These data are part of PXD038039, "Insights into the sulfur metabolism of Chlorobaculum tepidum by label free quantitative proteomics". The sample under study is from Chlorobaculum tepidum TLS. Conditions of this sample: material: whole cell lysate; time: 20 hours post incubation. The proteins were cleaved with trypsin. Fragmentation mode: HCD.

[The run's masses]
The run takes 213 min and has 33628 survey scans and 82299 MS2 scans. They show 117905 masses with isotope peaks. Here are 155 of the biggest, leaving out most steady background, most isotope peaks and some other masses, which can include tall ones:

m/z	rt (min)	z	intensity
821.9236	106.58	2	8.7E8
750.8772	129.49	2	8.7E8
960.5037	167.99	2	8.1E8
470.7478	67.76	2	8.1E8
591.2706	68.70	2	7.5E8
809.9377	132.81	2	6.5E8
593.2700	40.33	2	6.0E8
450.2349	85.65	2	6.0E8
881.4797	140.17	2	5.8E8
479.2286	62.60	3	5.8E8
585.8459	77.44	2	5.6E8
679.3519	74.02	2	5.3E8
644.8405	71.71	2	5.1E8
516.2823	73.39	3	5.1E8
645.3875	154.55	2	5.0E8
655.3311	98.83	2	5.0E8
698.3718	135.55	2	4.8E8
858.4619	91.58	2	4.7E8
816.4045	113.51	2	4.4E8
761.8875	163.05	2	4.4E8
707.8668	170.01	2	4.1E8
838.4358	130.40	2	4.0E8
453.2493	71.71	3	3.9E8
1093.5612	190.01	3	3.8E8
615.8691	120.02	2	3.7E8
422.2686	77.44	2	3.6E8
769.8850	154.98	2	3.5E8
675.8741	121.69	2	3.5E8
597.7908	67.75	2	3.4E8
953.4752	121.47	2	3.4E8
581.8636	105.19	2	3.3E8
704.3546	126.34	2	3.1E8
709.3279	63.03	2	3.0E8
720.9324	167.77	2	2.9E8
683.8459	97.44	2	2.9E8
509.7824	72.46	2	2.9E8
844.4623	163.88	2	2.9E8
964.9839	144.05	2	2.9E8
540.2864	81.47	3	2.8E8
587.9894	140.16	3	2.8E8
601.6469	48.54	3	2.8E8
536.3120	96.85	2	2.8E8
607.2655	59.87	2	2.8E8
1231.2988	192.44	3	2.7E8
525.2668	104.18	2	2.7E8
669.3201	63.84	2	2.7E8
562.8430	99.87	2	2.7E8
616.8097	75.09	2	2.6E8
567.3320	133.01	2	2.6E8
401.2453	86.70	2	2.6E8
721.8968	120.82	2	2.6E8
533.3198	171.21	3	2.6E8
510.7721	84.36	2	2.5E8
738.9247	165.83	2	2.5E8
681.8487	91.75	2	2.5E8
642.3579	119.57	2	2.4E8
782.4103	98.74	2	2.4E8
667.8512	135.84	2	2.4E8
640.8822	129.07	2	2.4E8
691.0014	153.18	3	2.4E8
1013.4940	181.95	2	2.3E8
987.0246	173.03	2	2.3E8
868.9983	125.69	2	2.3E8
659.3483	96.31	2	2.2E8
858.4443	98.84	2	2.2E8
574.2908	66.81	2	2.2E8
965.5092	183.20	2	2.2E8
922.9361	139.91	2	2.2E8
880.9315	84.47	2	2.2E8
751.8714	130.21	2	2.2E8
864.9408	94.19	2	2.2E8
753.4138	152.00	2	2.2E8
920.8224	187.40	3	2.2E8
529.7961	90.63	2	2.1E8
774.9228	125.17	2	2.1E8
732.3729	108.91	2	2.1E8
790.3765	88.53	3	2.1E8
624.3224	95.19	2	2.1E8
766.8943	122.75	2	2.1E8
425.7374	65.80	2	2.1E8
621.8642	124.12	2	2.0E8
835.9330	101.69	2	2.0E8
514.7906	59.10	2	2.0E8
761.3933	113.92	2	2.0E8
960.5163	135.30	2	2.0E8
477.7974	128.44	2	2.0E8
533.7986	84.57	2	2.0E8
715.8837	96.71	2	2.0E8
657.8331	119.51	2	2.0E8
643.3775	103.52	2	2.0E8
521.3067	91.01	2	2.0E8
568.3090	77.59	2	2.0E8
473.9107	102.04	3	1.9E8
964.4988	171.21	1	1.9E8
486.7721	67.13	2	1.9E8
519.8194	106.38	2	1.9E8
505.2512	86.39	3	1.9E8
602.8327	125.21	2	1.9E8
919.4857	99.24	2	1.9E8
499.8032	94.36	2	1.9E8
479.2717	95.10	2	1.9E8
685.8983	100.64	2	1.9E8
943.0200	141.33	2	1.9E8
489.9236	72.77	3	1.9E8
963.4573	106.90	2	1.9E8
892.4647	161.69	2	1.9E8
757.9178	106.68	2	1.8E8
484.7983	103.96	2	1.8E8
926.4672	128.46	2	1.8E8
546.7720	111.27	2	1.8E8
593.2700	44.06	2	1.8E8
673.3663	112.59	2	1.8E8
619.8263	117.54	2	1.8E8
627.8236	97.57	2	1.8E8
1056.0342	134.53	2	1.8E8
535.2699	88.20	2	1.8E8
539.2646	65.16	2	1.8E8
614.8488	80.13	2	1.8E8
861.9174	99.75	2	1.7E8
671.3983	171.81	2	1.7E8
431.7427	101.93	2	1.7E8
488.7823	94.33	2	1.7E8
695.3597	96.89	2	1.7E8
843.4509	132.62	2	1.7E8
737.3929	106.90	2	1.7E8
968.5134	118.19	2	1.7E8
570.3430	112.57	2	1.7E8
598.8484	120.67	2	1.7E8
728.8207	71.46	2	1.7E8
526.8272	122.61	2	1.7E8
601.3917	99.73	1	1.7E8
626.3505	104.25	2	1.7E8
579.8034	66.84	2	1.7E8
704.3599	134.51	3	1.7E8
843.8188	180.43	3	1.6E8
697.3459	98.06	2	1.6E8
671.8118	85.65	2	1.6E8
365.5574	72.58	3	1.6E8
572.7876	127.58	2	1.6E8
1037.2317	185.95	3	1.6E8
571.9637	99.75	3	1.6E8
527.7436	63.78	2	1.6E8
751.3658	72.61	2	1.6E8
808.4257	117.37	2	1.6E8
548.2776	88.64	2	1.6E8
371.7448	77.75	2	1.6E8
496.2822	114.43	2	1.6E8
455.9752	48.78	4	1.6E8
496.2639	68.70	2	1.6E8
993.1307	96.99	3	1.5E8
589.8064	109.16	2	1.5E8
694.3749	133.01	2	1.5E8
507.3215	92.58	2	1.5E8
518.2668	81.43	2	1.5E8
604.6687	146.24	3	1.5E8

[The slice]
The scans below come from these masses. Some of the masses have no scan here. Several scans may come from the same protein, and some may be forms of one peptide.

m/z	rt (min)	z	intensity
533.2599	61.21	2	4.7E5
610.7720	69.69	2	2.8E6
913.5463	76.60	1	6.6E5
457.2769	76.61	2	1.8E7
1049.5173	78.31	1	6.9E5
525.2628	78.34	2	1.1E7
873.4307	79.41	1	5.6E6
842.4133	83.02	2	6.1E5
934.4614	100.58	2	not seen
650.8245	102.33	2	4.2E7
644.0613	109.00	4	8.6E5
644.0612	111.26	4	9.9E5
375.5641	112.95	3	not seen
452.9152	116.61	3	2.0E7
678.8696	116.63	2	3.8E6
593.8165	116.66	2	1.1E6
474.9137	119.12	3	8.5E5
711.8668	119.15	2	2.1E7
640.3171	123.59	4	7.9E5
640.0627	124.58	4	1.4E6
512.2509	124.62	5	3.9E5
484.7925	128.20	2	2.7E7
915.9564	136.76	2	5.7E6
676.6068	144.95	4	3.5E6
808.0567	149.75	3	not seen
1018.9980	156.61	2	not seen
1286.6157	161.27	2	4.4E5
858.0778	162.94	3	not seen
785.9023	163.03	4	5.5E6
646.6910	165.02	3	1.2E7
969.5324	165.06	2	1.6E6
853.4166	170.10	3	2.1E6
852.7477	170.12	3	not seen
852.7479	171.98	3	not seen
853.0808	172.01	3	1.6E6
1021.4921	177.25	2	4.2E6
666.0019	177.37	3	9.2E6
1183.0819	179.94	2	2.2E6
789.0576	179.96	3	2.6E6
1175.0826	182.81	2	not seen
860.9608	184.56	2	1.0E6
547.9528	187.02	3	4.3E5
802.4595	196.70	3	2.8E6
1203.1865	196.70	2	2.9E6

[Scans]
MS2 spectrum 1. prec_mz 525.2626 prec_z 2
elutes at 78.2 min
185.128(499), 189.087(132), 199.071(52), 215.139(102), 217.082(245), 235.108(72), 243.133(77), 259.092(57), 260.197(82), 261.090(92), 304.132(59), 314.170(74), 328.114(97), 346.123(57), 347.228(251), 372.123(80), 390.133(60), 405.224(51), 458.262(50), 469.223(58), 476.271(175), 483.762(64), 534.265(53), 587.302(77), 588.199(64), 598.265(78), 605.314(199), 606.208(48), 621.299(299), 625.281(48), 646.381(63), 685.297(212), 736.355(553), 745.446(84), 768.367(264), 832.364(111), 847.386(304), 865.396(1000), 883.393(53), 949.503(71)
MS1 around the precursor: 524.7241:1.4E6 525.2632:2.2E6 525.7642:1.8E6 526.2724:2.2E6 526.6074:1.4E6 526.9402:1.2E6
Fragment assignments: 260.20 -> y2, 347.23 -> y3, 476.27 -> y4, 605.31 -> y5, 736.36 -> y6, 865.40 -> y7, 185.13 -> b2, 314.17 -> b3, 458.26 -> y4-H2O, 587.30 -> y5-H2O, 847.39 -> y7-H2O, 189.09 -> internal ES-CO, 199.07 -> internal ES-H2O, 215.14 -> internal LE-CO, 217.08 -> internal ES, 243.13 -> internal LE, 259.09 -> internal EE, 261.09 -> internal EM, 328.11 -> internal EES-H2O, 346.12 -> internal EES, 372.12 -> internal EME-H2O, 390.13 -> internal EME
Best hit: ALEMEESLK (confident)

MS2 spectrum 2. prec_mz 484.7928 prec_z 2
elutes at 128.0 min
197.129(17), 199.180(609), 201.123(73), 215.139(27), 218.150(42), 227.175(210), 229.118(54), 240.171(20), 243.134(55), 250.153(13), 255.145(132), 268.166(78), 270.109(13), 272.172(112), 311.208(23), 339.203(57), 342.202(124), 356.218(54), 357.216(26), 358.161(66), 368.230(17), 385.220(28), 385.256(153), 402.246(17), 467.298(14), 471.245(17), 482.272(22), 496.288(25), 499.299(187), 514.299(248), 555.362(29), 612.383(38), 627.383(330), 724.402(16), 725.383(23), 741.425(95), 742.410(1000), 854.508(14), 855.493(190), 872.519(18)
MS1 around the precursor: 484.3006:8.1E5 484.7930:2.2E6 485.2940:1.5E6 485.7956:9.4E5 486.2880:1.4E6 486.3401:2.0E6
Fragment assignments: 272.17 -> y2, 385.26 -> y3, 514.30 -> y4, 627.38 -> y5, 742.41 -> y6, 855.49 -> y7, 227.18 -> b2, 342.20 -> b3, 255.15 -> y2-NH3, 368.23 -> y3-NH3, 496.29 -> y4-H2O, 724.40 -> y6-H2O, 725.38 -> y6-NH3, 199.18 -> a2, 201.12 -> internal LD-CO, 215.14 -> internal IE-CO, 229.12 -> internal LD, 243.13 -> internal IE, 356.22 -> internal IEI, 358.16 -> internal DIE, 471.25 -> internal LDIE
Best hit: LLDIEIPR (confident)

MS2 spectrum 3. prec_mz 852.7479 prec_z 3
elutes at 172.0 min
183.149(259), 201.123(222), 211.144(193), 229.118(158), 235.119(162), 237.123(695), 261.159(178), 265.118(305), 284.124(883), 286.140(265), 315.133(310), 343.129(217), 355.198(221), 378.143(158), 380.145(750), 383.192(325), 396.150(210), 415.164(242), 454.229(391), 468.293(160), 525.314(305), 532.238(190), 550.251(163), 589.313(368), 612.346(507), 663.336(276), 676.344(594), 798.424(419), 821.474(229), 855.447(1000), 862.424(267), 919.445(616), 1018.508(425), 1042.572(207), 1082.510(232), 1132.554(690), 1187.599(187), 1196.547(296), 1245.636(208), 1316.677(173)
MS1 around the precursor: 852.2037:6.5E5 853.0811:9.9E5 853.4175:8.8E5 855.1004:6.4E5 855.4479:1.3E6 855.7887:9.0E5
Fragment assignments: 589.31 -> y5, 676.34 -> y6, 862.42 -> y7, 919.45 -> y8, 1082.51 -> y9, 1196.55 -> y10, 265.12 -> b2, 380.15 -> b3, 550.25 -> b5, 663.34 -> b6, 468.29 -> y4-CH4SO, 525.31 -> y5-CH4SO, 612.35 -> y6-CH4SO, 798.42 -> y7-CH4SO, 855.45 -> y8-CH4SO, 1018.51 -> y9-CH4SO, 1132.55 -> y10-CH4SO, 1245.64 -> y11-CH4SO, 1316.68 -> y12-CH4SO, 532.24 -> b5-H2O, 237.12 -> a2, 284.12 -> internal PAD, 286.14 -> internal DIG, 383.19 -> internal PADV, 415.16 -> internal MPAD, 454.23 -> internal PADVA
Best hit: TYDIGIMPADVAINYGWSGPM(ox)LR (probable)

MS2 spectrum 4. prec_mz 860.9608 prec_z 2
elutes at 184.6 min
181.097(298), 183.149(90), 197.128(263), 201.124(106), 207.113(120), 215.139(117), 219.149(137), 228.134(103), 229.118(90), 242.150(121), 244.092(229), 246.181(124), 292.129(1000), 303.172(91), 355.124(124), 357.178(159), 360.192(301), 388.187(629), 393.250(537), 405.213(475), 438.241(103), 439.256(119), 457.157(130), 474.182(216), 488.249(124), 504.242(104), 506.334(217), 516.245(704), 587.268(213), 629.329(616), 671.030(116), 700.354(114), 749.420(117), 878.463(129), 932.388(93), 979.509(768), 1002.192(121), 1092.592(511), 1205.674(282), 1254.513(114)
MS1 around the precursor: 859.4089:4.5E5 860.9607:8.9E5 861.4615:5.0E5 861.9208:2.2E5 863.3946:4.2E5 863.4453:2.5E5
Fragment assignments: 246.18 -> y2, 393.25 -> y3, 506.33 -> y4, 749.42 -> y6, 878.46 -> y7, 979.51 -> y8, 1092.59 -> y9, 1205.67 -> y10, 388.19 -> b3, 516.25 -> b4, 629.33 -> b5, 207.11 -> b2-H2O, 197.13 -> a2, 360.19 -> a3, 488.25 -> a4, 215.14 -> internal LT, 242.15 -> internal QL, 244.09 -> internal EN, 292.13 -> internal YQ, 357.18 -> internal NEI, 405.21 -> internal LYQ, 474.18 -> internal TENE, 504.24 -> internal NEIF
Best hit: (pyro)-ELYQLLTENEIFVK (likely)

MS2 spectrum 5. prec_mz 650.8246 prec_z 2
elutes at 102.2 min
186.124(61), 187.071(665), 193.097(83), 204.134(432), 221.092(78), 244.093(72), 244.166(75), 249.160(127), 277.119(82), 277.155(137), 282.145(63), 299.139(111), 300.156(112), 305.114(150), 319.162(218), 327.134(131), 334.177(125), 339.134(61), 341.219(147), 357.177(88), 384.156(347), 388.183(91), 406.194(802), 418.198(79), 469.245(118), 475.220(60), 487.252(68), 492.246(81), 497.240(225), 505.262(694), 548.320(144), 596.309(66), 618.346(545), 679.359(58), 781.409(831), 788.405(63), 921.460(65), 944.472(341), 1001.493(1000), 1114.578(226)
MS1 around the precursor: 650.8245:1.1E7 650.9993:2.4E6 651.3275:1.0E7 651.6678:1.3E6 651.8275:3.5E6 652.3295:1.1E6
Fragment assignments: 204.13 -> y2, 319.16 -> y3, 406.19 -> y4, 505.26 -> y5, 618.35 -> y6, 781.41 -> y7, 944.47 -> y8, 1001.49 -> y9, 1114.58 -> y10, 187.07 -> b2, 300.16 -> b3, 357.18 -> b4, 186.12 -> y2-H2O, 388.18 -> y4-H2O, 487.25 -> y5-H2O, 492.25 -> y9-H2O 2+, 282.15 -> b3-H2O, 193.10 -> internal GY-CO, 221.09 -> internal GY, 249.16 -> internal YI-CO, 277.16 -> internal YI, 299.14 -> internal YY-CO, 327.13 -> internal YY, 334.18 -> internal LGY, 384.16 -> internal GYY, 497.24 -> internal LGYY
Best hit: GELGYYIVSDGK (confident)
Likely co-fragmented peptide: SGYQRPVIEGGQMPIYR [z=3] - 548.32 -> y4, 679.36 -> y5, 788.41 -> b7, 921.46 -> y8

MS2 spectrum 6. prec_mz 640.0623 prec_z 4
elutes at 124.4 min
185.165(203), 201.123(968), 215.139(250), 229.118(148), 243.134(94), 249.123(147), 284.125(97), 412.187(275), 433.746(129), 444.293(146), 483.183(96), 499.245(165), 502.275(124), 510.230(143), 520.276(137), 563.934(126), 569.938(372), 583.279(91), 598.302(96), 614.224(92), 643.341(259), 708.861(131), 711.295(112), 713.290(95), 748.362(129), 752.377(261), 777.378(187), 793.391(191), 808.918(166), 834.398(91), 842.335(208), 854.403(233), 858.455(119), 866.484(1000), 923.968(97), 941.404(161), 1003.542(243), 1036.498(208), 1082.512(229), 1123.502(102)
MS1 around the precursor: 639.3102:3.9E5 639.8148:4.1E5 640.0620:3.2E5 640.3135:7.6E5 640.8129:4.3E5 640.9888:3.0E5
Fragment assignments: 444.29 -> y4, 866.48 -> y8, 433.75 -> y8 2+, 1003.54 -> y9, 502.28 -> y9 2+, 643.34 -> y12 2+, 708.86 -> y13 2+, 752.38 -> y14 2+, 808.92 -> y15 2+, 858.46 -> y16 2+, 923.97 -> y17 2+, 229.12 -> b2, 711.30 -> b6, 842.34 -> b7, 941.40 -> b8, 1123.50 -> b10-H2O, 201.12 -> a2, 483.18 -> internal DTEH
Best hit: DLDTEHMVLSMGPQHPSTHGVLR (probable)

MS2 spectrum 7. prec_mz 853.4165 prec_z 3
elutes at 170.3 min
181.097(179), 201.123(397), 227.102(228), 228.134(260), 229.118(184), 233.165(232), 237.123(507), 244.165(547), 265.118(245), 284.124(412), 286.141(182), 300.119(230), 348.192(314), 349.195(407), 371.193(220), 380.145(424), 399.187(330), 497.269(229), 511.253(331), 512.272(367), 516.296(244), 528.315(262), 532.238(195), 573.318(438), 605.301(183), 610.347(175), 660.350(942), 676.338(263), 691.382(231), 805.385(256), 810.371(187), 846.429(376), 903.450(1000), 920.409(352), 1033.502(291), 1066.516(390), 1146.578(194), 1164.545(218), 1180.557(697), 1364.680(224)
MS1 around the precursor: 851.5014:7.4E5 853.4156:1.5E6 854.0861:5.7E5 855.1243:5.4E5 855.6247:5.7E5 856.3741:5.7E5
Fragment assignments: 516.30 -> y4, 573.32 -> y5, 660.35 -> y6, 846.43 -> y7, 903.45 -> y8, 1066.52 -> y9, 1180.56 -> y10, 1364.68 -> y12, 265.12 -> b2, 380.15 -> b3, 810.37 -> b7, 532.24 -> b5-H2O, 237.12 -> a2, 201.12 -> internal DI-CO, 228.13 -> internal IN, 229.12 -> internal DI, 284.12 -> internal PAD, 286.14 -> internal DIG
Best hit: TYDIGIM(ox)PADVAINYGWSGPMLR picked at isotope +2 (confident)

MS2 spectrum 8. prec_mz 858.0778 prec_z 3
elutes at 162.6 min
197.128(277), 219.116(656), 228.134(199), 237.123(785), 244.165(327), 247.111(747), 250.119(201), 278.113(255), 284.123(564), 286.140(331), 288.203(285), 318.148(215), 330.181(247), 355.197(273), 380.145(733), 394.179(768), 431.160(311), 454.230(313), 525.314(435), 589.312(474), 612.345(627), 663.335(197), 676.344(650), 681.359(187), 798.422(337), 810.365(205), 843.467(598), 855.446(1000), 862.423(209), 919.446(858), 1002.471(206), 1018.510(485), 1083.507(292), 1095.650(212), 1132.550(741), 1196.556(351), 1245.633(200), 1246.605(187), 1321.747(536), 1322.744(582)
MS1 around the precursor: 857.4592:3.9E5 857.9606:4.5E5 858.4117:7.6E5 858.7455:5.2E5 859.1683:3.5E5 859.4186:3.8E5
Relative to scan 3, this peptide measures about 15.99 Da heavier. Shared peaks include that scan's b3, b6, y5, y6, y7, y8 and y10.
Fragment assignments: 288.20 -> y2, 589.31 -> y5, 676.34 -> y6, 862.42 -> y7, 919.45 -> y8, 1196.56 -> y10, 380.15 -> b3, 663.34 -> b6, 810.37 -> b7, 525.31 -> y5-CH4SO, 612.35 -> y6-CH4SO, 798.42 -> y7-CH4SO, 855.45 -> y8-CH4SO, 1018.51 -> y9-CH4SO, 1132.55 -> y10-CH4SO, 1245.63 -> y11-CH4SO, 247.11 -> b2-H2O, 237.12 -> a2, 284.12 -> internal PAD, 286.14 -> internal DIG, 318.15 -> internal GIM(ox), 431.16 -> internal M(ox)PAD, 454.23 -> internal PADVA
Best hit: TYDIGIM(ox)PADVAINYGWSGPM(ox)LR (probable)

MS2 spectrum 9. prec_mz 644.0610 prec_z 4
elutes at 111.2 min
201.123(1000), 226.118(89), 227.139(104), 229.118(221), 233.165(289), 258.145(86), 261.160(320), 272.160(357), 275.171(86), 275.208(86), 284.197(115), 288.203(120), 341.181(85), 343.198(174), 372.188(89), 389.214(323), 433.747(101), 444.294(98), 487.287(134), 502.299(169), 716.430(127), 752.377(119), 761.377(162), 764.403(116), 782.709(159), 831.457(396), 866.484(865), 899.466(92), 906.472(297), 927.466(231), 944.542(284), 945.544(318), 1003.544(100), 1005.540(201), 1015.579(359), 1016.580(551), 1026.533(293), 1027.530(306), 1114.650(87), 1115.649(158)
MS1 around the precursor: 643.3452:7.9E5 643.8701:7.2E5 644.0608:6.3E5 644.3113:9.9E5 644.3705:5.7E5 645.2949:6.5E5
Against scan 6, this peptide measures about 15.99 Da heavier. Shared peaks include that scan's b2, y4, y8, y8 2+, y9 and y14 2+.
Fragment assignments: 288.20 -> y2, 444.29 -> y4, 866.48 -> y8, 433.75 -> y8 2+, 1003.54 -> y9, 752.38 -> y14 2+, 229.12 -> b2, 201.12 -> a2
Best hit: DLDTEHM(ox)VLSMGPQHPSTHGVLR (likely) / DLDTEHMVLSM(ox)GPQHPSTHGVLR (unlikely)
Localization is not certain.

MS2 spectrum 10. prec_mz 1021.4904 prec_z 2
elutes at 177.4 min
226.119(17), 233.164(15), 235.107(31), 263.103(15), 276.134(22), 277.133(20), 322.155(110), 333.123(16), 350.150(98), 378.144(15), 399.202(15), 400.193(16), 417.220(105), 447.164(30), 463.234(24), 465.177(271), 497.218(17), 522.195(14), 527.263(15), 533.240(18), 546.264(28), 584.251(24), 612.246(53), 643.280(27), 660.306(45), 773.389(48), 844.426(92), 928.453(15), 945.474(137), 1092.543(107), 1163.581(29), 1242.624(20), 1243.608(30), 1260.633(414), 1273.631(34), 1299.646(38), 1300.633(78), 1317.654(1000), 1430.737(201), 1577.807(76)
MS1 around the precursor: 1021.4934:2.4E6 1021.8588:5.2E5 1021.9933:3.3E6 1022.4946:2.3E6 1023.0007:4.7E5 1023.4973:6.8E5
Fragment assignments: none made
Best hit: unknown

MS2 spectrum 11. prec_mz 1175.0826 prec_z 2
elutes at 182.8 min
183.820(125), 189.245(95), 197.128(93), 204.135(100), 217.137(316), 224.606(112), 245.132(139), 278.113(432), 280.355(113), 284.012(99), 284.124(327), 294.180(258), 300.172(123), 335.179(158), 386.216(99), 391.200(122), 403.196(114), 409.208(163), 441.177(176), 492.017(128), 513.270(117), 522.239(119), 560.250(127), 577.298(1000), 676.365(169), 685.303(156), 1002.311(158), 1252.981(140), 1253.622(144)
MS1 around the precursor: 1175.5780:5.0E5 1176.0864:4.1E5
Fragment assignments: 294.18 -> y2, 409.21 -> y3, 577.30 -> y5, 676.37 -> y6, 245.13 -> b2, 522.24 -> b4, 685.30 -> b5, 391.20 -> y3-H2O, 217.14 -> a2, 197.13 -> internal VP, 278.11 -> internal YN, 284.12 -> internal PAD, 300.17 -> internal IW, 441.18 -> internal YNY
Best hit: MLYNYIWIGGLAYDVPADFK (probable)

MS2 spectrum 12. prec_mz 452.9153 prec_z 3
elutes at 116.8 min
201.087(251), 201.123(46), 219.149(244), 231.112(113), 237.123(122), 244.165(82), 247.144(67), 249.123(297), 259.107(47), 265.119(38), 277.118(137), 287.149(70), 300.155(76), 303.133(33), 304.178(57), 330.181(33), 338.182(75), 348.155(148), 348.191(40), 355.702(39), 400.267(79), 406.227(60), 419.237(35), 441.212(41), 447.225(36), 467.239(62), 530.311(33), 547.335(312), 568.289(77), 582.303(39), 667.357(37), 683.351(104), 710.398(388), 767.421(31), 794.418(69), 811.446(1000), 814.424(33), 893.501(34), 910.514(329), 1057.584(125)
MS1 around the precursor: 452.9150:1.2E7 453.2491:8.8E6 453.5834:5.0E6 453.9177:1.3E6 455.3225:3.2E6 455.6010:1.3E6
Fragment assignments: 244.17 -> y2, 400.27 -> y3, 547.34 -> y4, 710.40 -> y5, 355.70 -> y5 2+, 811.45 -> y6, 406.23 -> y6 2+, 910.51 -> y7, 1057.58 -> y8, 300.16 -> b3, 447.23 -> b4, 530.31 -> y4-NH3, 794.42 -> y6-NH3, 201.09 -> internal AE, 201.12 -> internal VT, 219.15 -> internal FV-CO, 237.12 -> internal TY-CO, 247.14 -> internal FV, 249.12 -> internal EF-CO, 259.11 -> internal EF-H2O, 265.12 -> internal TY, 277.12 -> internal EF, 304.18 -> internal FR, 330.18 -> internal FVT-H2O, 348.16 -> internal AEF, 348.19 -> internal FVT, 467.24 -> internal YFR, 568.29 -> internal TYFR
Best hit: VAEFVTYFRPK (confident)

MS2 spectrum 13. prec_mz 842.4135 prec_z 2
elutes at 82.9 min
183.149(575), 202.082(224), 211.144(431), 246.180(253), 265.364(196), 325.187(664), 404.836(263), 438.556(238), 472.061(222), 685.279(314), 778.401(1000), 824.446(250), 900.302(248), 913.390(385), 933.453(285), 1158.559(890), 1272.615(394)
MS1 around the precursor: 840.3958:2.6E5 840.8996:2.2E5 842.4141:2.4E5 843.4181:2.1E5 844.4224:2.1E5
Fragment assignments: 246.18 -> y2, 933.45 -> y8, 1158.56 -> y10, 1272.62 -> y11, 202.08 -> b2, 325.19 -> internal PIN, 685.28 -> internal PQETND
Best hit: NSPINPQETNDLDVK (probable)

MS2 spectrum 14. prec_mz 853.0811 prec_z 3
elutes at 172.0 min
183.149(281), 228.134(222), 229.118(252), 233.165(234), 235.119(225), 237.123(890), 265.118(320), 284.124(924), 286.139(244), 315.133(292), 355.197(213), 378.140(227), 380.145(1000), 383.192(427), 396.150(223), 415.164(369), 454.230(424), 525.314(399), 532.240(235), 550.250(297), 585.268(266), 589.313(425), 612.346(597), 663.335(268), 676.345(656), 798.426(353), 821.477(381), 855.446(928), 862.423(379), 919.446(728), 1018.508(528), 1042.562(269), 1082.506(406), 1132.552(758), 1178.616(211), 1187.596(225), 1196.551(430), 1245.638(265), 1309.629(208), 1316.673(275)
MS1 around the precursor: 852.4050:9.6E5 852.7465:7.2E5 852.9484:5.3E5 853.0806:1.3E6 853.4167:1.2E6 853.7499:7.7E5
Fragment assignments: 589.31 -> y5, 676.35 -> y6, 862.42 -> y7, 919.45 -> y8, 1082.51 -> y9, 1196.55 -> y10, 1309.63 -> y11, 265.12 -> b2, 380.15 -> b3, 550.25 -> b5, 663.34 -> b6, 525.31 -> y5-CH4SO, 612.35 -> y6-CH4SO, 798.43 -> y7-CH4SO, 855.45 -> y8-CH4SO, 1018.51 -> y9-CH4SO, 1132.55 -> y10-CH4SO, 1245.64 -> y11-CH4SO, 1316.67 -> y12-CH4SO, 532.24 -> b5-H2O, 237.12 -> a2, 284.12 -> internal PAD, 286.14 -> internal DIG, 383.19 -> internal PADV, 415.16 -> internal MPAD, 454.23 -> internal PADVA
Best hit: TYDIGIMPADVAINYGWSGPM(ox)LR picked at isotope +1 (confident)

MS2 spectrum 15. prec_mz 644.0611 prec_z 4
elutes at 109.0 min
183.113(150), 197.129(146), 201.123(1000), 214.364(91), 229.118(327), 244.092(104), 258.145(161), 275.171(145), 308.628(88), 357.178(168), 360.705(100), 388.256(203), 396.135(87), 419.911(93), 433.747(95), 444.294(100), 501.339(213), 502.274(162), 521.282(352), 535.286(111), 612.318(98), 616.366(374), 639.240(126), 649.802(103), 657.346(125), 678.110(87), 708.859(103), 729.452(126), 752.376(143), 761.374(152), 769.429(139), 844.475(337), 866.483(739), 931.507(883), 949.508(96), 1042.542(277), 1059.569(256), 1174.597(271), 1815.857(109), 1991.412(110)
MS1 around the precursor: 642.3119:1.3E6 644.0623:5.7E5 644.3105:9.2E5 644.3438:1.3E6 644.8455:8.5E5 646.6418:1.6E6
Relative to scan 6, the neutral mass is about 16.00 Da heavier. The peaks in common include scan 6's b2, y4, y8, y8 2+, y9 2+, y13 2+ and y14 2+.
Fragment assignments: 444.29 -> y4, 769.43 -> y7, 866.48 -> y8, 433.75 -> y8 2+, 502.27 -> y9 2+, 708.86 -> y13 2+, 752.38 -> y14 2+, 229.12 -> b2, 201.12 -> a2
Best hit: DLDTEHM(ox)VLSMGPQHPSTHGVLR (probable)
Likely co-fragmented peptide: LDQSDLDLLQK [z=2] - 275.17 -> y2, 357.18 -> b3, 388.26 -> y3, 501.34 -> y4, 616.37 -> y5, 729.45 -> y6, 844.48 -> y7, 931.51 -> y8, 1059.57 -> y9, 1174.60 -> y10

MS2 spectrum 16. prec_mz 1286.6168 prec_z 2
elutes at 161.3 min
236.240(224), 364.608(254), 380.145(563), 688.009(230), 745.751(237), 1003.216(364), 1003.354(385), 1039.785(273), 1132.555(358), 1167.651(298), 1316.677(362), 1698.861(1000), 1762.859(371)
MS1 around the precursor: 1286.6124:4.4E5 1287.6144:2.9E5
Fragment assignments: 1762.86 -> y16, 380.15 -> b3, 1132.56 -> y10-CH4SO, 1316.68 -> y12-CH4SO, 1698.86 -> y16-CH4SO
Best hit: TYDIGIM(ox)PADVAINYGWSGPM(ox)LR (possible)

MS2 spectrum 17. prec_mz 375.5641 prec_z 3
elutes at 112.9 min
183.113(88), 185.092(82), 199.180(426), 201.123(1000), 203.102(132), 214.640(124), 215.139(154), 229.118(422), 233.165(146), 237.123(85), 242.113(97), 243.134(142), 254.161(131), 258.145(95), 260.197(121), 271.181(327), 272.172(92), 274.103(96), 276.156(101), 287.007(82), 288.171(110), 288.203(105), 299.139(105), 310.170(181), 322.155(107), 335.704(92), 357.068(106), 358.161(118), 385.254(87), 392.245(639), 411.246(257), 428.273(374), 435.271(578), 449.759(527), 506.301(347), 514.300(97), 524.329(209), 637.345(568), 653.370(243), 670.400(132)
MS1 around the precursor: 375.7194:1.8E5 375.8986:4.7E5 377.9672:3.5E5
Fragment assignments: 428.27 -> y3, 214.64 -> y3 2+, 271.18 -> y4 2+, 670.40 -> y5, 335.70 -> y5 2+, 392.25 -> y6 2+, 449.76 -> y7 2+, 506.30 -> y8 2+, 411.25 -> y3-NH3, 524.33 -> y4-NH3, 653.37 -> y5-NH3, 199.18 -> a2, 201.12 -> internal LD-CO, 215.14 -> internal IE-CO, 229.12 -> internal LD, 243.13 -> internal IE, 254.16 -> internal PR, 358.16 -> internal DIE
Best hit: LLDIEIPRR (confident)

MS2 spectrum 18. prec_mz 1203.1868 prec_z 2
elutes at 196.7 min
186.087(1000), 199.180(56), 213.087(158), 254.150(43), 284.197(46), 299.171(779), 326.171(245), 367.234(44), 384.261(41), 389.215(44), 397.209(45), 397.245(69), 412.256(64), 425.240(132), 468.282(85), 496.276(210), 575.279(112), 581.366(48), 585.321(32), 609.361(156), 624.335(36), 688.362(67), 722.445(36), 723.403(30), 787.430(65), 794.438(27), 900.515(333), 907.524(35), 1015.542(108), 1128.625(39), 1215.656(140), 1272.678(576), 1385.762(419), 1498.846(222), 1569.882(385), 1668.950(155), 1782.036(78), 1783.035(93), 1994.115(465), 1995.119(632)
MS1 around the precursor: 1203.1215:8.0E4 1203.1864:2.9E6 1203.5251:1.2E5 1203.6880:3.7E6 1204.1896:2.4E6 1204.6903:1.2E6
Fragment assignments: 389.22 -> y3, 575.28 -> y5, 688.36 -> y6, 787.43 -> y7, 900.52 -> y8, 1015.54 -> y9, 1128.63 -> y10, 1215.66 -> y11, 1272.68 -> y12, 1385.76 -> y13, 1498.85 -> y14, 1569.88 -> y15, 1668.95 -> y16, 1782.04 -> y17, 1994.12 -> y19, 186.09 -> b2, 299.17 -> b3, 412.26 -> b4, 624.34 -> b6, 907.52 -> b9, 384.26 -> a4, 213.09 -> internal PD, 284.20 -> internal LVA, 326.17 -> internal IPD, 425.24 -> internal PDLV, 496.28 -> internal PDLVA, 609.36 -> internal PDLVAI, 1783.04 -> y17 13C, 1995.12 -> y19 13C
Best hit: GQLIPDLVAIIGSIDIVLGEVDR (confident)

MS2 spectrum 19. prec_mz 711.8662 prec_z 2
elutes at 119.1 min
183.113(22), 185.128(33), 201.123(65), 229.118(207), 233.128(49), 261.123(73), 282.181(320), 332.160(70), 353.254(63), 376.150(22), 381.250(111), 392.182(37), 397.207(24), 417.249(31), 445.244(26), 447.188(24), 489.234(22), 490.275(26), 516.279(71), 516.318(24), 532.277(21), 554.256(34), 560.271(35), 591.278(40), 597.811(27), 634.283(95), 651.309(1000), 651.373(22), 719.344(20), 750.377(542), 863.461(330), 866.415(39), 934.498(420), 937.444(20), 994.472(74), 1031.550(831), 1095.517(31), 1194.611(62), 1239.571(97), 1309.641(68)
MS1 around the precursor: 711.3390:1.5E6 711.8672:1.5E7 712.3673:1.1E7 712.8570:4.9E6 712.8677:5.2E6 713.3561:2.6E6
Fragment assignments: 554.26 -> y4, 651.31 -> y5, 750.38 -> y6, 863.46 -> y7, 934.50 -> y8, 1031.55 -> y9, 516.28 -> y9 2+, 1194.61 -> y10, 597.81 -> y10 2+, 1309.64 -> y11, 229.12 -> b2, 392.18 -> b3, 489.23 -> b4, 560.27 -> b5, 634.28 -> y5-NH3, 201.12 -> a2, 532.28 -> a5, 185.13 -> internal AI, 233.13 -> internal YP-CO, 261.12 -> internal YP, 282.18 -> internal PAI, 332.16 -> internal YPA, 376.15 -> internal DYP, 381.25 -> internal PAIV, 445.24 -> internal YPAI, 447.19 -> internal DYPA
Best hit: IDYPAIVPYTDR (confident)

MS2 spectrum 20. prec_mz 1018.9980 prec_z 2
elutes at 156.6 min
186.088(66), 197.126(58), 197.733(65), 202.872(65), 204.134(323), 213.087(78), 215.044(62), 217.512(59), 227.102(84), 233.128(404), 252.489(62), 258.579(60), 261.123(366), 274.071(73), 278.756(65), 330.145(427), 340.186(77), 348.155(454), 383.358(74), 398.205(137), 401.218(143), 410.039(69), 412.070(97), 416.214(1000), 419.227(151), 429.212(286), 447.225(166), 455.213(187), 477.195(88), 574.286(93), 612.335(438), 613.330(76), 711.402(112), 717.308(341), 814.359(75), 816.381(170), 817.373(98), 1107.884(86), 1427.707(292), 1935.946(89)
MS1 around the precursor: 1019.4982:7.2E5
Fragment assignments: 204.13 -> y2, 416.21 -> y4, 612.34 -> y6, 711.40 -> y7, 1427.71 -> y13, 261.12 -> b2, 348.16 -> b3, 447.23 -> b4, 398.21 -> y4-H2O, 330.15 -> b3-H2O, 429.21 -> b4-H2O, 233.13 -> a2, 419.23 -> a4, 213.09 -> internal PD, 227.10 -> internal PE, 340.19 -> internal PEL, 455.21 -> internal PELD, 477.20 -> internal DFDV, 717.31 -> internal PELDFD
Best hit: PYSVYPELDFDVPVPDGK (probable)

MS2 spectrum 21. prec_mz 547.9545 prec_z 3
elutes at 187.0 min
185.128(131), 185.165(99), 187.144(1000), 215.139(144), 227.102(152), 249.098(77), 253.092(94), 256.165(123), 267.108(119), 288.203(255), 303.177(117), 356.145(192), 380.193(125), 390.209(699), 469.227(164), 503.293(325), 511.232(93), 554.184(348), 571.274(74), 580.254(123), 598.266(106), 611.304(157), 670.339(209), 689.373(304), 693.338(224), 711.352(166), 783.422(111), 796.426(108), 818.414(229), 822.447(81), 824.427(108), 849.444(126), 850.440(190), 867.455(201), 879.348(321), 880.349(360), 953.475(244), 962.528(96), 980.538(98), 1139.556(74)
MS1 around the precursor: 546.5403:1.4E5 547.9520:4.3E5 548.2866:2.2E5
Fragment assignments: 303.18 -> y3, 390.21 -> y4, 503.29 -> y5, 689.37 -> y6, 818.41 -> y7, 267.11 -> b2, 380.19 -> b3, 511.23 -> b4, 598.27 -> b5, 711.35 -> b6, 824.43 -> b7, 953.48 -> b8, 1139.56 -> b9, 670.34 -> b11 2+, 249.10 -> b2-H2O, 580.25 -> b5-H2O, 693.34 -> b6-H2O
Best hit: EHIMSLLEWISGAR (confident)

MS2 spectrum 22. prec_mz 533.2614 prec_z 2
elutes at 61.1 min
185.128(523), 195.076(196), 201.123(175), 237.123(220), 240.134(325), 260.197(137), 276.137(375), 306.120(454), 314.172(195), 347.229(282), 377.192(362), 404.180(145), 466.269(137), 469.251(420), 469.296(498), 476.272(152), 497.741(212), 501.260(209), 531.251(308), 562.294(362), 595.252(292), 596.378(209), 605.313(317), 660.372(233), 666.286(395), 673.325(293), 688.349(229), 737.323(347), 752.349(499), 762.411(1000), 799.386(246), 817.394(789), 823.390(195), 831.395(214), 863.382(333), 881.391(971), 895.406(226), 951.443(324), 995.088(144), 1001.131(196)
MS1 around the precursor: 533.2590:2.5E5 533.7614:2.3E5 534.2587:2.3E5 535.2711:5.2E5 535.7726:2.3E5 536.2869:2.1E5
Against scan 1, the neutral mass is about 16.00 Da heavier. The peaks in common include scan 1's b2, b3, y2, y3, y4 and y5. Moved by the same mass: scan 1's y6 to 752.35, y7 to 881.39.
Fragment assignments: 260.20 -> y2, 347.23 -> y3, 476.27 -> y4, 605.31 -> y5, 752.35 -> y6, 881.39 -> y7, 497.74 -> y8 2+, 185.13 -> b2, 314.17 -> b3, 688.35 -> y6-CH4SO, 817.39 -> y7-CH4SO, 863.38 -> y7-H2O, 501.26 -> p-CH4SO 2+
Best hit: ALEM(ox)EESLK (confident)

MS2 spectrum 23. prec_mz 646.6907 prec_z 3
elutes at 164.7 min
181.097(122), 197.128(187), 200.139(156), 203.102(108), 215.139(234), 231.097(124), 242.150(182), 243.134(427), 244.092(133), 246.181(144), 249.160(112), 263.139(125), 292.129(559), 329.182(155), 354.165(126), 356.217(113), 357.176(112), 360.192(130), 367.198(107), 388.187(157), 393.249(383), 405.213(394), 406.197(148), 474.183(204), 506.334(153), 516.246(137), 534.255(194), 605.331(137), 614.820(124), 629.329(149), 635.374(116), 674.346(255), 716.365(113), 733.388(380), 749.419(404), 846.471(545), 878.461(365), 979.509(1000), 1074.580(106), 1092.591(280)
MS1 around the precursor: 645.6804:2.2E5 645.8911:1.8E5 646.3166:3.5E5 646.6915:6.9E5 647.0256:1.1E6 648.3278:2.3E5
Fragment assignments: 246.18 -> y2, 393.25 -> y3, 197.13 -> y3 2+, 506.33 -> y4, 635.37 -> y5, 749.42 -> y6, 878.46 -> y7, 979.51 -> y8, 1092.59 -> y9, 200.14 -> b2, 329.18 -> b3, 605.33 -> b5, 733.39 -> b6, 367.20 -> b6 2+, 846.47 -> b7, 1074.58 -> y9-H2O, 716.37 -> b6-NH3, 203.10 -> internal TE-CO, 215.14 -> internal LT, 231.10 -> internal TE, 242.15 -> internal QL, 243.13 -> internal EL, 244.09 -> internal EN, 292.13 -> internal YQ, 357.18 -> internal NEI, 388.19 -> internal ELY-H2O, 405.21 -> internal LYQ, 406.20 -> internal ELY, 474.18 -> internal TENE, 534.26 -> internal ELYQ
Best hit: AKELYQLLTENEIFVK (confident)

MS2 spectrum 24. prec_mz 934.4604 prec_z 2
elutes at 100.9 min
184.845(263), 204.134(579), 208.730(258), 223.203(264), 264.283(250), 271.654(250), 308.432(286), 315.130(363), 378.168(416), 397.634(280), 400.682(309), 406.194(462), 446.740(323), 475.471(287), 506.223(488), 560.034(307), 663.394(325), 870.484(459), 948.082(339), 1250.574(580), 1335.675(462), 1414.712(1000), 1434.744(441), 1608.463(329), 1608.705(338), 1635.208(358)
Fragment assignments: 204.13 -> y2, 406.19 -> y4, 315.13 -> b3, 1250.57 -> b11
Best hit: AENPRGELGYYIVSDGK (probable)

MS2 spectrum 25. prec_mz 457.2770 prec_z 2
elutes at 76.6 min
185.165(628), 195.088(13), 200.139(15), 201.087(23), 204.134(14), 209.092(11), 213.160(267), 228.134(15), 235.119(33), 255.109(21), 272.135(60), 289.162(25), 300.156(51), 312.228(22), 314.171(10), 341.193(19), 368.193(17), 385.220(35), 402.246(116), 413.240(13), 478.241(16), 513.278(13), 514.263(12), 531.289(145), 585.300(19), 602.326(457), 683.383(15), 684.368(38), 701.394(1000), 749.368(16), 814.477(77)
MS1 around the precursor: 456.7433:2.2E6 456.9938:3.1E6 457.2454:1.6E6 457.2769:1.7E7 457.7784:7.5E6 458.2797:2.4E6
Fragment assignments: 289.16 -> y2, 402.25 -> y3, 531.29 -> y4, 602.33 -> y5, 701.39 -> y6, 814.48 -> y7, 213.16 -> b2, 312.23 -> b3, 272.14 -> y2-NH3, 385.22 -> y3-NH3, 513.28 -> y4-H2O, 514.26 -> y4-NH3, 585.30 -> y5-NH3, 683.38 -> y6-H2O, 684.37 -> y6-NH3, 185.17 -> a2, 200.14 -> internal LN-CO, 201.09 -> internal AE, 228.13 -> internal LN, 300.16 -> internal VAE, 314.17 -> internal AEL, 413.24 -> internal IVAE
Best hit: VIVAELNR (confident)

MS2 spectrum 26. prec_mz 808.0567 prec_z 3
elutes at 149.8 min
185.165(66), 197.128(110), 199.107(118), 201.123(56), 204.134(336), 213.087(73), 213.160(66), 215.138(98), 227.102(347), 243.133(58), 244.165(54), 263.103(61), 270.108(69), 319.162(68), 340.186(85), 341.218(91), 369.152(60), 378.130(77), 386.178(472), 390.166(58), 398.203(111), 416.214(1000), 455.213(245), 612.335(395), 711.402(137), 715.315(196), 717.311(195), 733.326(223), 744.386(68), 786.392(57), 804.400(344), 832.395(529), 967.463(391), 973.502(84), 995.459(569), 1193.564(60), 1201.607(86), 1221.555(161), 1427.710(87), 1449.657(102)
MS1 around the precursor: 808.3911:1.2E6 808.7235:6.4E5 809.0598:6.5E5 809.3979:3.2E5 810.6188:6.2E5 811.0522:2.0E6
Relative to scan 20, this peptide measures about 385.17 Da heavier. Recurring here: scan 20's y2, y4, y6, y7 and y13. Shifted by that mass: scan 20's b3 to 733.33 (b6 here), b4 to 832.40 (b7 here).
Fragment assignments: 204.13 -> y2, 319.16 -> y3, 416.21 -> y4, 612.34 -> y6, 711.40 -> y7, 973.50 -> y9, 1201.61 -> y11, 1427.71 -> y13, 386.18 -> b3, 733.33 -> b6, 832.40 -> b7, 995.46 -> b8, 1221.56 -> b10, 1449.66 -> b12, 398.20 -> y4-H2O, 369.15 -> b3-NH3, 715.32 -> b6-H2O, 804.40 -> a7, 967.46 -> a8, 1193.56 -> a10, 197.13 -> internal VP, 199.11 -> internal PE-CO, 213.09 -> internal DP, 215.14 -> internal EL-CO, 227.10 -> internal PE, 243.13 -> internal EL, 263.10 -> internal DF, 270.11 -> internal PDG, 340.19 -> internal PEL, 378.13 -> internal DFD, 390.17 -> internal YPE, 455.21 -> internal PELD, 717.31 -> internal PELDFD
Best hit: RNDPYSVYPELDFDVPVPDGK (confident)

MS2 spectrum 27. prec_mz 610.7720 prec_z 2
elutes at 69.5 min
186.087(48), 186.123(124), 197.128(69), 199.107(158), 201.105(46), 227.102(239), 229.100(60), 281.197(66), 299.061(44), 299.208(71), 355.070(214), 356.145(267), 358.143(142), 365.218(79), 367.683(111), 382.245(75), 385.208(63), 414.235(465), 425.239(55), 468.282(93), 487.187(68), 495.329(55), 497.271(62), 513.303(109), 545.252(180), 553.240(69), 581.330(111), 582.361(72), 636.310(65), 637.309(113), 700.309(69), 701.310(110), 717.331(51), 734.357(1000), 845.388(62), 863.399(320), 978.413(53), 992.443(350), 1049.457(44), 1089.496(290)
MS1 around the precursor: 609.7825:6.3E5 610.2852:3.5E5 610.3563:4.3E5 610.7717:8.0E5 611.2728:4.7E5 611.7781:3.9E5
Fragment assignments: 637.31 -> y5, 734.36 -> y6, 367.68 -> y6 2+, 863.40 -> y7, 992.44 -> y8, 1089.50 -> y9, 545.25 -> y9 2+, 229.10 -> b2, 358.14 -> b3, 487.19 -> b4, 717.33 -> y6-NH3, 845.39 -> y7-H2O, 201.11 -> a2, 199.11 -> internal PE-CO, 227.10 -> internal PE, 356.15 -> internal PEE
Best hit: MPEEPNFNSR (confident)

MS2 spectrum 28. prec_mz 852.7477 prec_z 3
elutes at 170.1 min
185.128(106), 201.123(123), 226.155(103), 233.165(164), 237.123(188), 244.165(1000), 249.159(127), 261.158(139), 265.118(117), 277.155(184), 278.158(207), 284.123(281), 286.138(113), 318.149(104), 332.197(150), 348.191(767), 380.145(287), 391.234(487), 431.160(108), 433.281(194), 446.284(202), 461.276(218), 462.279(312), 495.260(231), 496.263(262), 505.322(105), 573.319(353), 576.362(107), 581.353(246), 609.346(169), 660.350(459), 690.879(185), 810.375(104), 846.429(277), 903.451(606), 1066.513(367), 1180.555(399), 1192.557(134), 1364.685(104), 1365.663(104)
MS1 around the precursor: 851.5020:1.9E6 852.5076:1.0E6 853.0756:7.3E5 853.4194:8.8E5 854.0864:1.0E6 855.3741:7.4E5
Compared with scan 8, the neutral mass is about 15.99 Da lighter. Recurring here: that scan's b3 and b7. Shifted by that mass: scan 8's y5 to 573.32, y6 to 660.35, y7 to 846.43, y8 to 903.45, y10 to 1180.56.
Fragment assignments: 573.32 -> y5, 660.35 -> y6, 846.43 -> y7, 903.45 -> y8, 1066.51 -> y9, 1180.56 -> y10, 1364.69 -> y12, 265.12 -> b2, 380.15 -> b3, 810.38 -> b7, 1192.56 -> b11, 237.12 -> a2, 284.12 -> internal PAD, 286.14 -> internal DIG, 318.15 -> internal GIM(ox), 431.16 -> internal M(ox)PAD
Best hit: TYDIGIM(ox)PADVAINYGWSGPMLR (probable)

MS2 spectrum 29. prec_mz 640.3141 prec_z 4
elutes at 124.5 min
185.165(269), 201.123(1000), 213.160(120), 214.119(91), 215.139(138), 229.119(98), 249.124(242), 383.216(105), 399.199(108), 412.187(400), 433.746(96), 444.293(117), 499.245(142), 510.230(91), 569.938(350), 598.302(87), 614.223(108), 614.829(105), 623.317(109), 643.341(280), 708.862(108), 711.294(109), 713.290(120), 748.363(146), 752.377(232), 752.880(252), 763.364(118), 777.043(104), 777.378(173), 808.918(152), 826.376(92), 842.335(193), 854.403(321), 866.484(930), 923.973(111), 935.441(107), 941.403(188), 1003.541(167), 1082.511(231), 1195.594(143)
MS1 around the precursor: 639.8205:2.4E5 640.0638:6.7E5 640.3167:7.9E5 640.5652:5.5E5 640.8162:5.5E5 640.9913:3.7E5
Fragment assignments: 444.29 -> y4, 866.48 -> y8, 433.75 -> y8 2+, 1003.54 -> y9, 614.83 -> y11 2+, 643.34 -> y12 2+, 708.86 -> y13 2+, 752.38 -> y14 2+, 808.92 -> y15 2+, 923.97 -> y17 2+, 777.04 -> y21 3+, 229.12 -> b2, 711.29 -> b6, 842.34 -> b7, 941.40 -> b8, 201.12 -> a2, 185.17 -> internal VL-CO, 213.16 -> internal VL, 752.88 -> y14 2+ 13C, 777.38 -> y21 3+ 13C
Best hit: DLDTEHMVLSMGPQHPSTHGVLR picked at isotope +1 (confident)

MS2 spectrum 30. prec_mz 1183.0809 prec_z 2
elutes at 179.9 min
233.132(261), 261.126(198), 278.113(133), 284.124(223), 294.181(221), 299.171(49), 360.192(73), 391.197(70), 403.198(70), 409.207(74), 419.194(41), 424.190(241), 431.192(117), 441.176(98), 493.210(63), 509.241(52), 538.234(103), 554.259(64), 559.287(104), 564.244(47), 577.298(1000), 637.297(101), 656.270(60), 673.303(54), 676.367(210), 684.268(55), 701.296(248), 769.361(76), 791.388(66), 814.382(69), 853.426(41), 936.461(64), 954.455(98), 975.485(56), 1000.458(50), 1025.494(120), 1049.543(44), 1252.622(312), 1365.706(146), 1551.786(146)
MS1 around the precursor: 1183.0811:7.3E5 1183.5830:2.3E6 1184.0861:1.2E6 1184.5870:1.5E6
Compared with scan 11, the neutral mass is about 16.00 Da heavier. The peaks in common include scan 11's y2, y3, y5 and y6. Moved by the same mass: scan 11's b2 to 261.13, b4 to 538.23, b5 to 701.30.
Fragment assignments: 294.18 -> y2, 409.21 -> y3, 577.30 -> y5, 676.37 -> y6, 791.39 -> y7, 954.46 -> y8, 1025.49 -> y9, 1252.62 -> y12, 1365.71 -> y13, 1551.79 -> y14, 261.13 -> b2, 424.19 -> b3, 538.23 -> b4, 701.30 -> b5, 814.38 -> b6, 1000.46 -> b7, 391.20 -> y3-H2O, 559.29 -> y5-H2O, 360.19 -> b3-CH4SO, 637.30 -> b5-CH4SO, 684.27 -> b5-NH3, 936.46 -> b7-CH4SO, 1049.54 -> b8-CH4SO, 233.13 -> a2, 673.30 -> a5, 278.11 -> internal YN, 284.12 -> internal PAD, 299.17 -> internal GGLA, 431.19 -> internal PADF, 441.18 -> internal YNY, 554.26 -> internal LYNY
Best hit: M(ox)LYNYIWIGGLAYDVPADFK (confident)

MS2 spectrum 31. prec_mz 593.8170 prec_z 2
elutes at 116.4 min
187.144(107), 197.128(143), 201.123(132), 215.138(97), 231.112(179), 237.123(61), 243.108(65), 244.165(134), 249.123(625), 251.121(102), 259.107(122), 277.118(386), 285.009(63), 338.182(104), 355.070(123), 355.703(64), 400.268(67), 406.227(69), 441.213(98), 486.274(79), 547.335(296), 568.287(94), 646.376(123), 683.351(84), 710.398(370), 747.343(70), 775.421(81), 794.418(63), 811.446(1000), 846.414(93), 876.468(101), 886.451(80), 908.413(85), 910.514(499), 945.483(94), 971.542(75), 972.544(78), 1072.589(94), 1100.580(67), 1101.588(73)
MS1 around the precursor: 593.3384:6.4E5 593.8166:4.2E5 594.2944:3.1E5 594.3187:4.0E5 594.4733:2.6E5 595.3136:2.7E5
Compared with scan 12, this peptide measures about 170.10 Da lighter. The peaks in common include scan 12's y2, y3, y4, y5, y5 2+, y6, y6 2+ and y7. Moved by the same mass: that scan's b4 to 277.12 (b2 here).
Fragment assignments: 244.17 -> y2, 400.27 -> y3, 547.34 -> y4, 710.40 -> y5, 355.70 -> y5 2+, 811.45 -> y6, 406.23 -> y6 2+, 910.51 -> y7, 277.12 -> b2, 794.42 -> y6-NH3, 259.11 -> b2-H2O, 249.12 -> a2, 201.12 -> internal VT, 568.29 -> internal TYFR
Best hit: EFVTYFRPK (confident)

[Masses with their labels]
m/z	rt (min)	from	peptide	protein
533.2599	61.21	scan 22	ALEM(ox)EESLK	nuoD
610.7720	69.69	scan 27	MPEEPNFNSR	nuoD
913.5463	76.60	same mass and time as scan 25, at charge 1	VIVAELNR	nuoD
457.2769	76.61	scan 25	VIVAELNR	nuoD
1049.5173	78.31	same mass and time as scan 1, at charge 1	ALEMEESLK	nuoD
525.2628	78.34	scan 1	ALEMEESLK	nuoD
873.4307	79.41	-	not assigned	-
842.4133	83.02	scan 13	NSPINPQETNDLDVK	Damage-inducible protein DinB (Q8KBE7)
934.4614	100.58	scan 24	AENPRGELGYYIVSDGK	nuoD
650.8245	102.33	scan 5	GELGYYIVSDGK	nuoD
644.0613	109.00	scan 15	DLDTEHM(ox)VLSMGPQHPSTHGVLR	nuoD
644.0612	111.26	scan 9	DLDTEHM(ox)VLSMGPQHPSTHGVLR (site uncertain)	nuoD
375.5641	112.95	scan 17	LLDIEIPRR	nuoD
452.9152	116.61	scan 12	VAEFVTYFRPK	nuoD
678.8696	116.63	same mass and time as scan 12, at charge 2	VAEFVTYFRPK	nuoD
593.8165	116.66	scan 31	EFVTYFRPK	nuoD
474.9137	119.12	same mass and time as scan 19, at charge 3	IDYPAIVPYTDR	nuoD
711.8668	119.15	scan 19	IDYPAIVPYTDR	nuoD
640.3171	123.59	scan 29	DLDTEHMVLSMGPQHPSTHGVLR picked at isotope +1	nuoD
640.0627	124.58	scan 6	DLDTEHMVLSMGPQHPSTHGVLR	nuoD
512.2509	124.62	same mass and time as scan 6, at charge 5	DLDTEHMVLSMGPQHPSTHGVLR	nuoD
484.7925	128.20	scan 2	LLDIEIPR	nuoD
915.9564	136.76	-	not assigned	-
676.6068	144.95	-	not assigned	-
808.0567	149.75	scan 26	RNDPYSVYPELDFDVPVPDGK	nuoD
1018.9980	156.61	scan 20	PYSVYPELDFDVPVPDGK	nuoD
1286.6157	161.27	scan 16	TYDIGIM(ox)PADVAINYGWSGPM(ox)LR (uncertain)	nuoD, if the peptide is right
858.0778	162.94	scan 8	TYDIGIM(ox)PADVAINYGWSGPM(ox)LR	nuoD
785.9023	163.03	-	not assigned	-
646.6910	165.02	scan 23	AKELYQLLTENEIFVK	nuoD
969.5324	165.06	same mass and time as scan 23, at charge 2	AKELYQLLTENEIFVK	nuoD
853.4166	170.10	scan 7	TYDIGIM(ox)PADVAINYGWSGPMLR picked at isotope +2	nuoD
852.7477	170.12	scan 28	TYDIGIM(ox)PADVAINYGWSGPMLR	nuoD
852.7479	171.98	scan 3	TYDIGIMPADVAINYGWSGPM(ox)LR	nuoD
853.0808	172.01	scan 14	TYDIGIMPADVAINYGWSGPM(ox)LR picked at isotope +1	nuoD
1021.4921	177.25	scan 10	not assigned	-
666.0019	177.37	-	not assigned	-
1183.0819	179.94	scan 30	M(ox)LYNYIWIGGLAYDVPADFK	nuoD
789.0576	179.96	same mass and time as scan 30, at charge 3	M(ox)LYNYIWIGGLAYDVPADFK	nuoD
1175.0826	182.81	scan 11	MLYNYIWIGGLAYDVPADFK	nuoD
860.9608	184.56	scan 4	(pyro)-ELYQLLTENEIFVK (uncertain)	nuoD, if the peptide is right
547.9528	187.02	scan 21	EHIMSLLEWISGAR	nuoD
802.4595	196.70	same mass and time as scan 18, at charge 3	GQLIPDLVAIIGSIDIVLGEVDR	nuoD
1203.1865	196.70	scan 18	GQLIPDLVAIIGSIDIVLGEVDR	nuoD

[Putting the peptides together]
- Scans 1, 2, 3, 5, 6, 7, 8, 9, 11, 12, 14, 15, 17, 18, 19, 20, 21, 22, 23, 24, 25, 26, 27, 28, 29, 30 and 31: 18 peptides of NADH-quinone oxidoreductase subunit D (nuoD, Q8KEC0). These scans cover residues 27-49, 80-91, 111-119, 125-132, 161-194, 197-223, 225-247, 257-277, 292-300, 309-318, 336-352 and 378-400 of its 400 residues. Scans 4 and 16 may belong here too.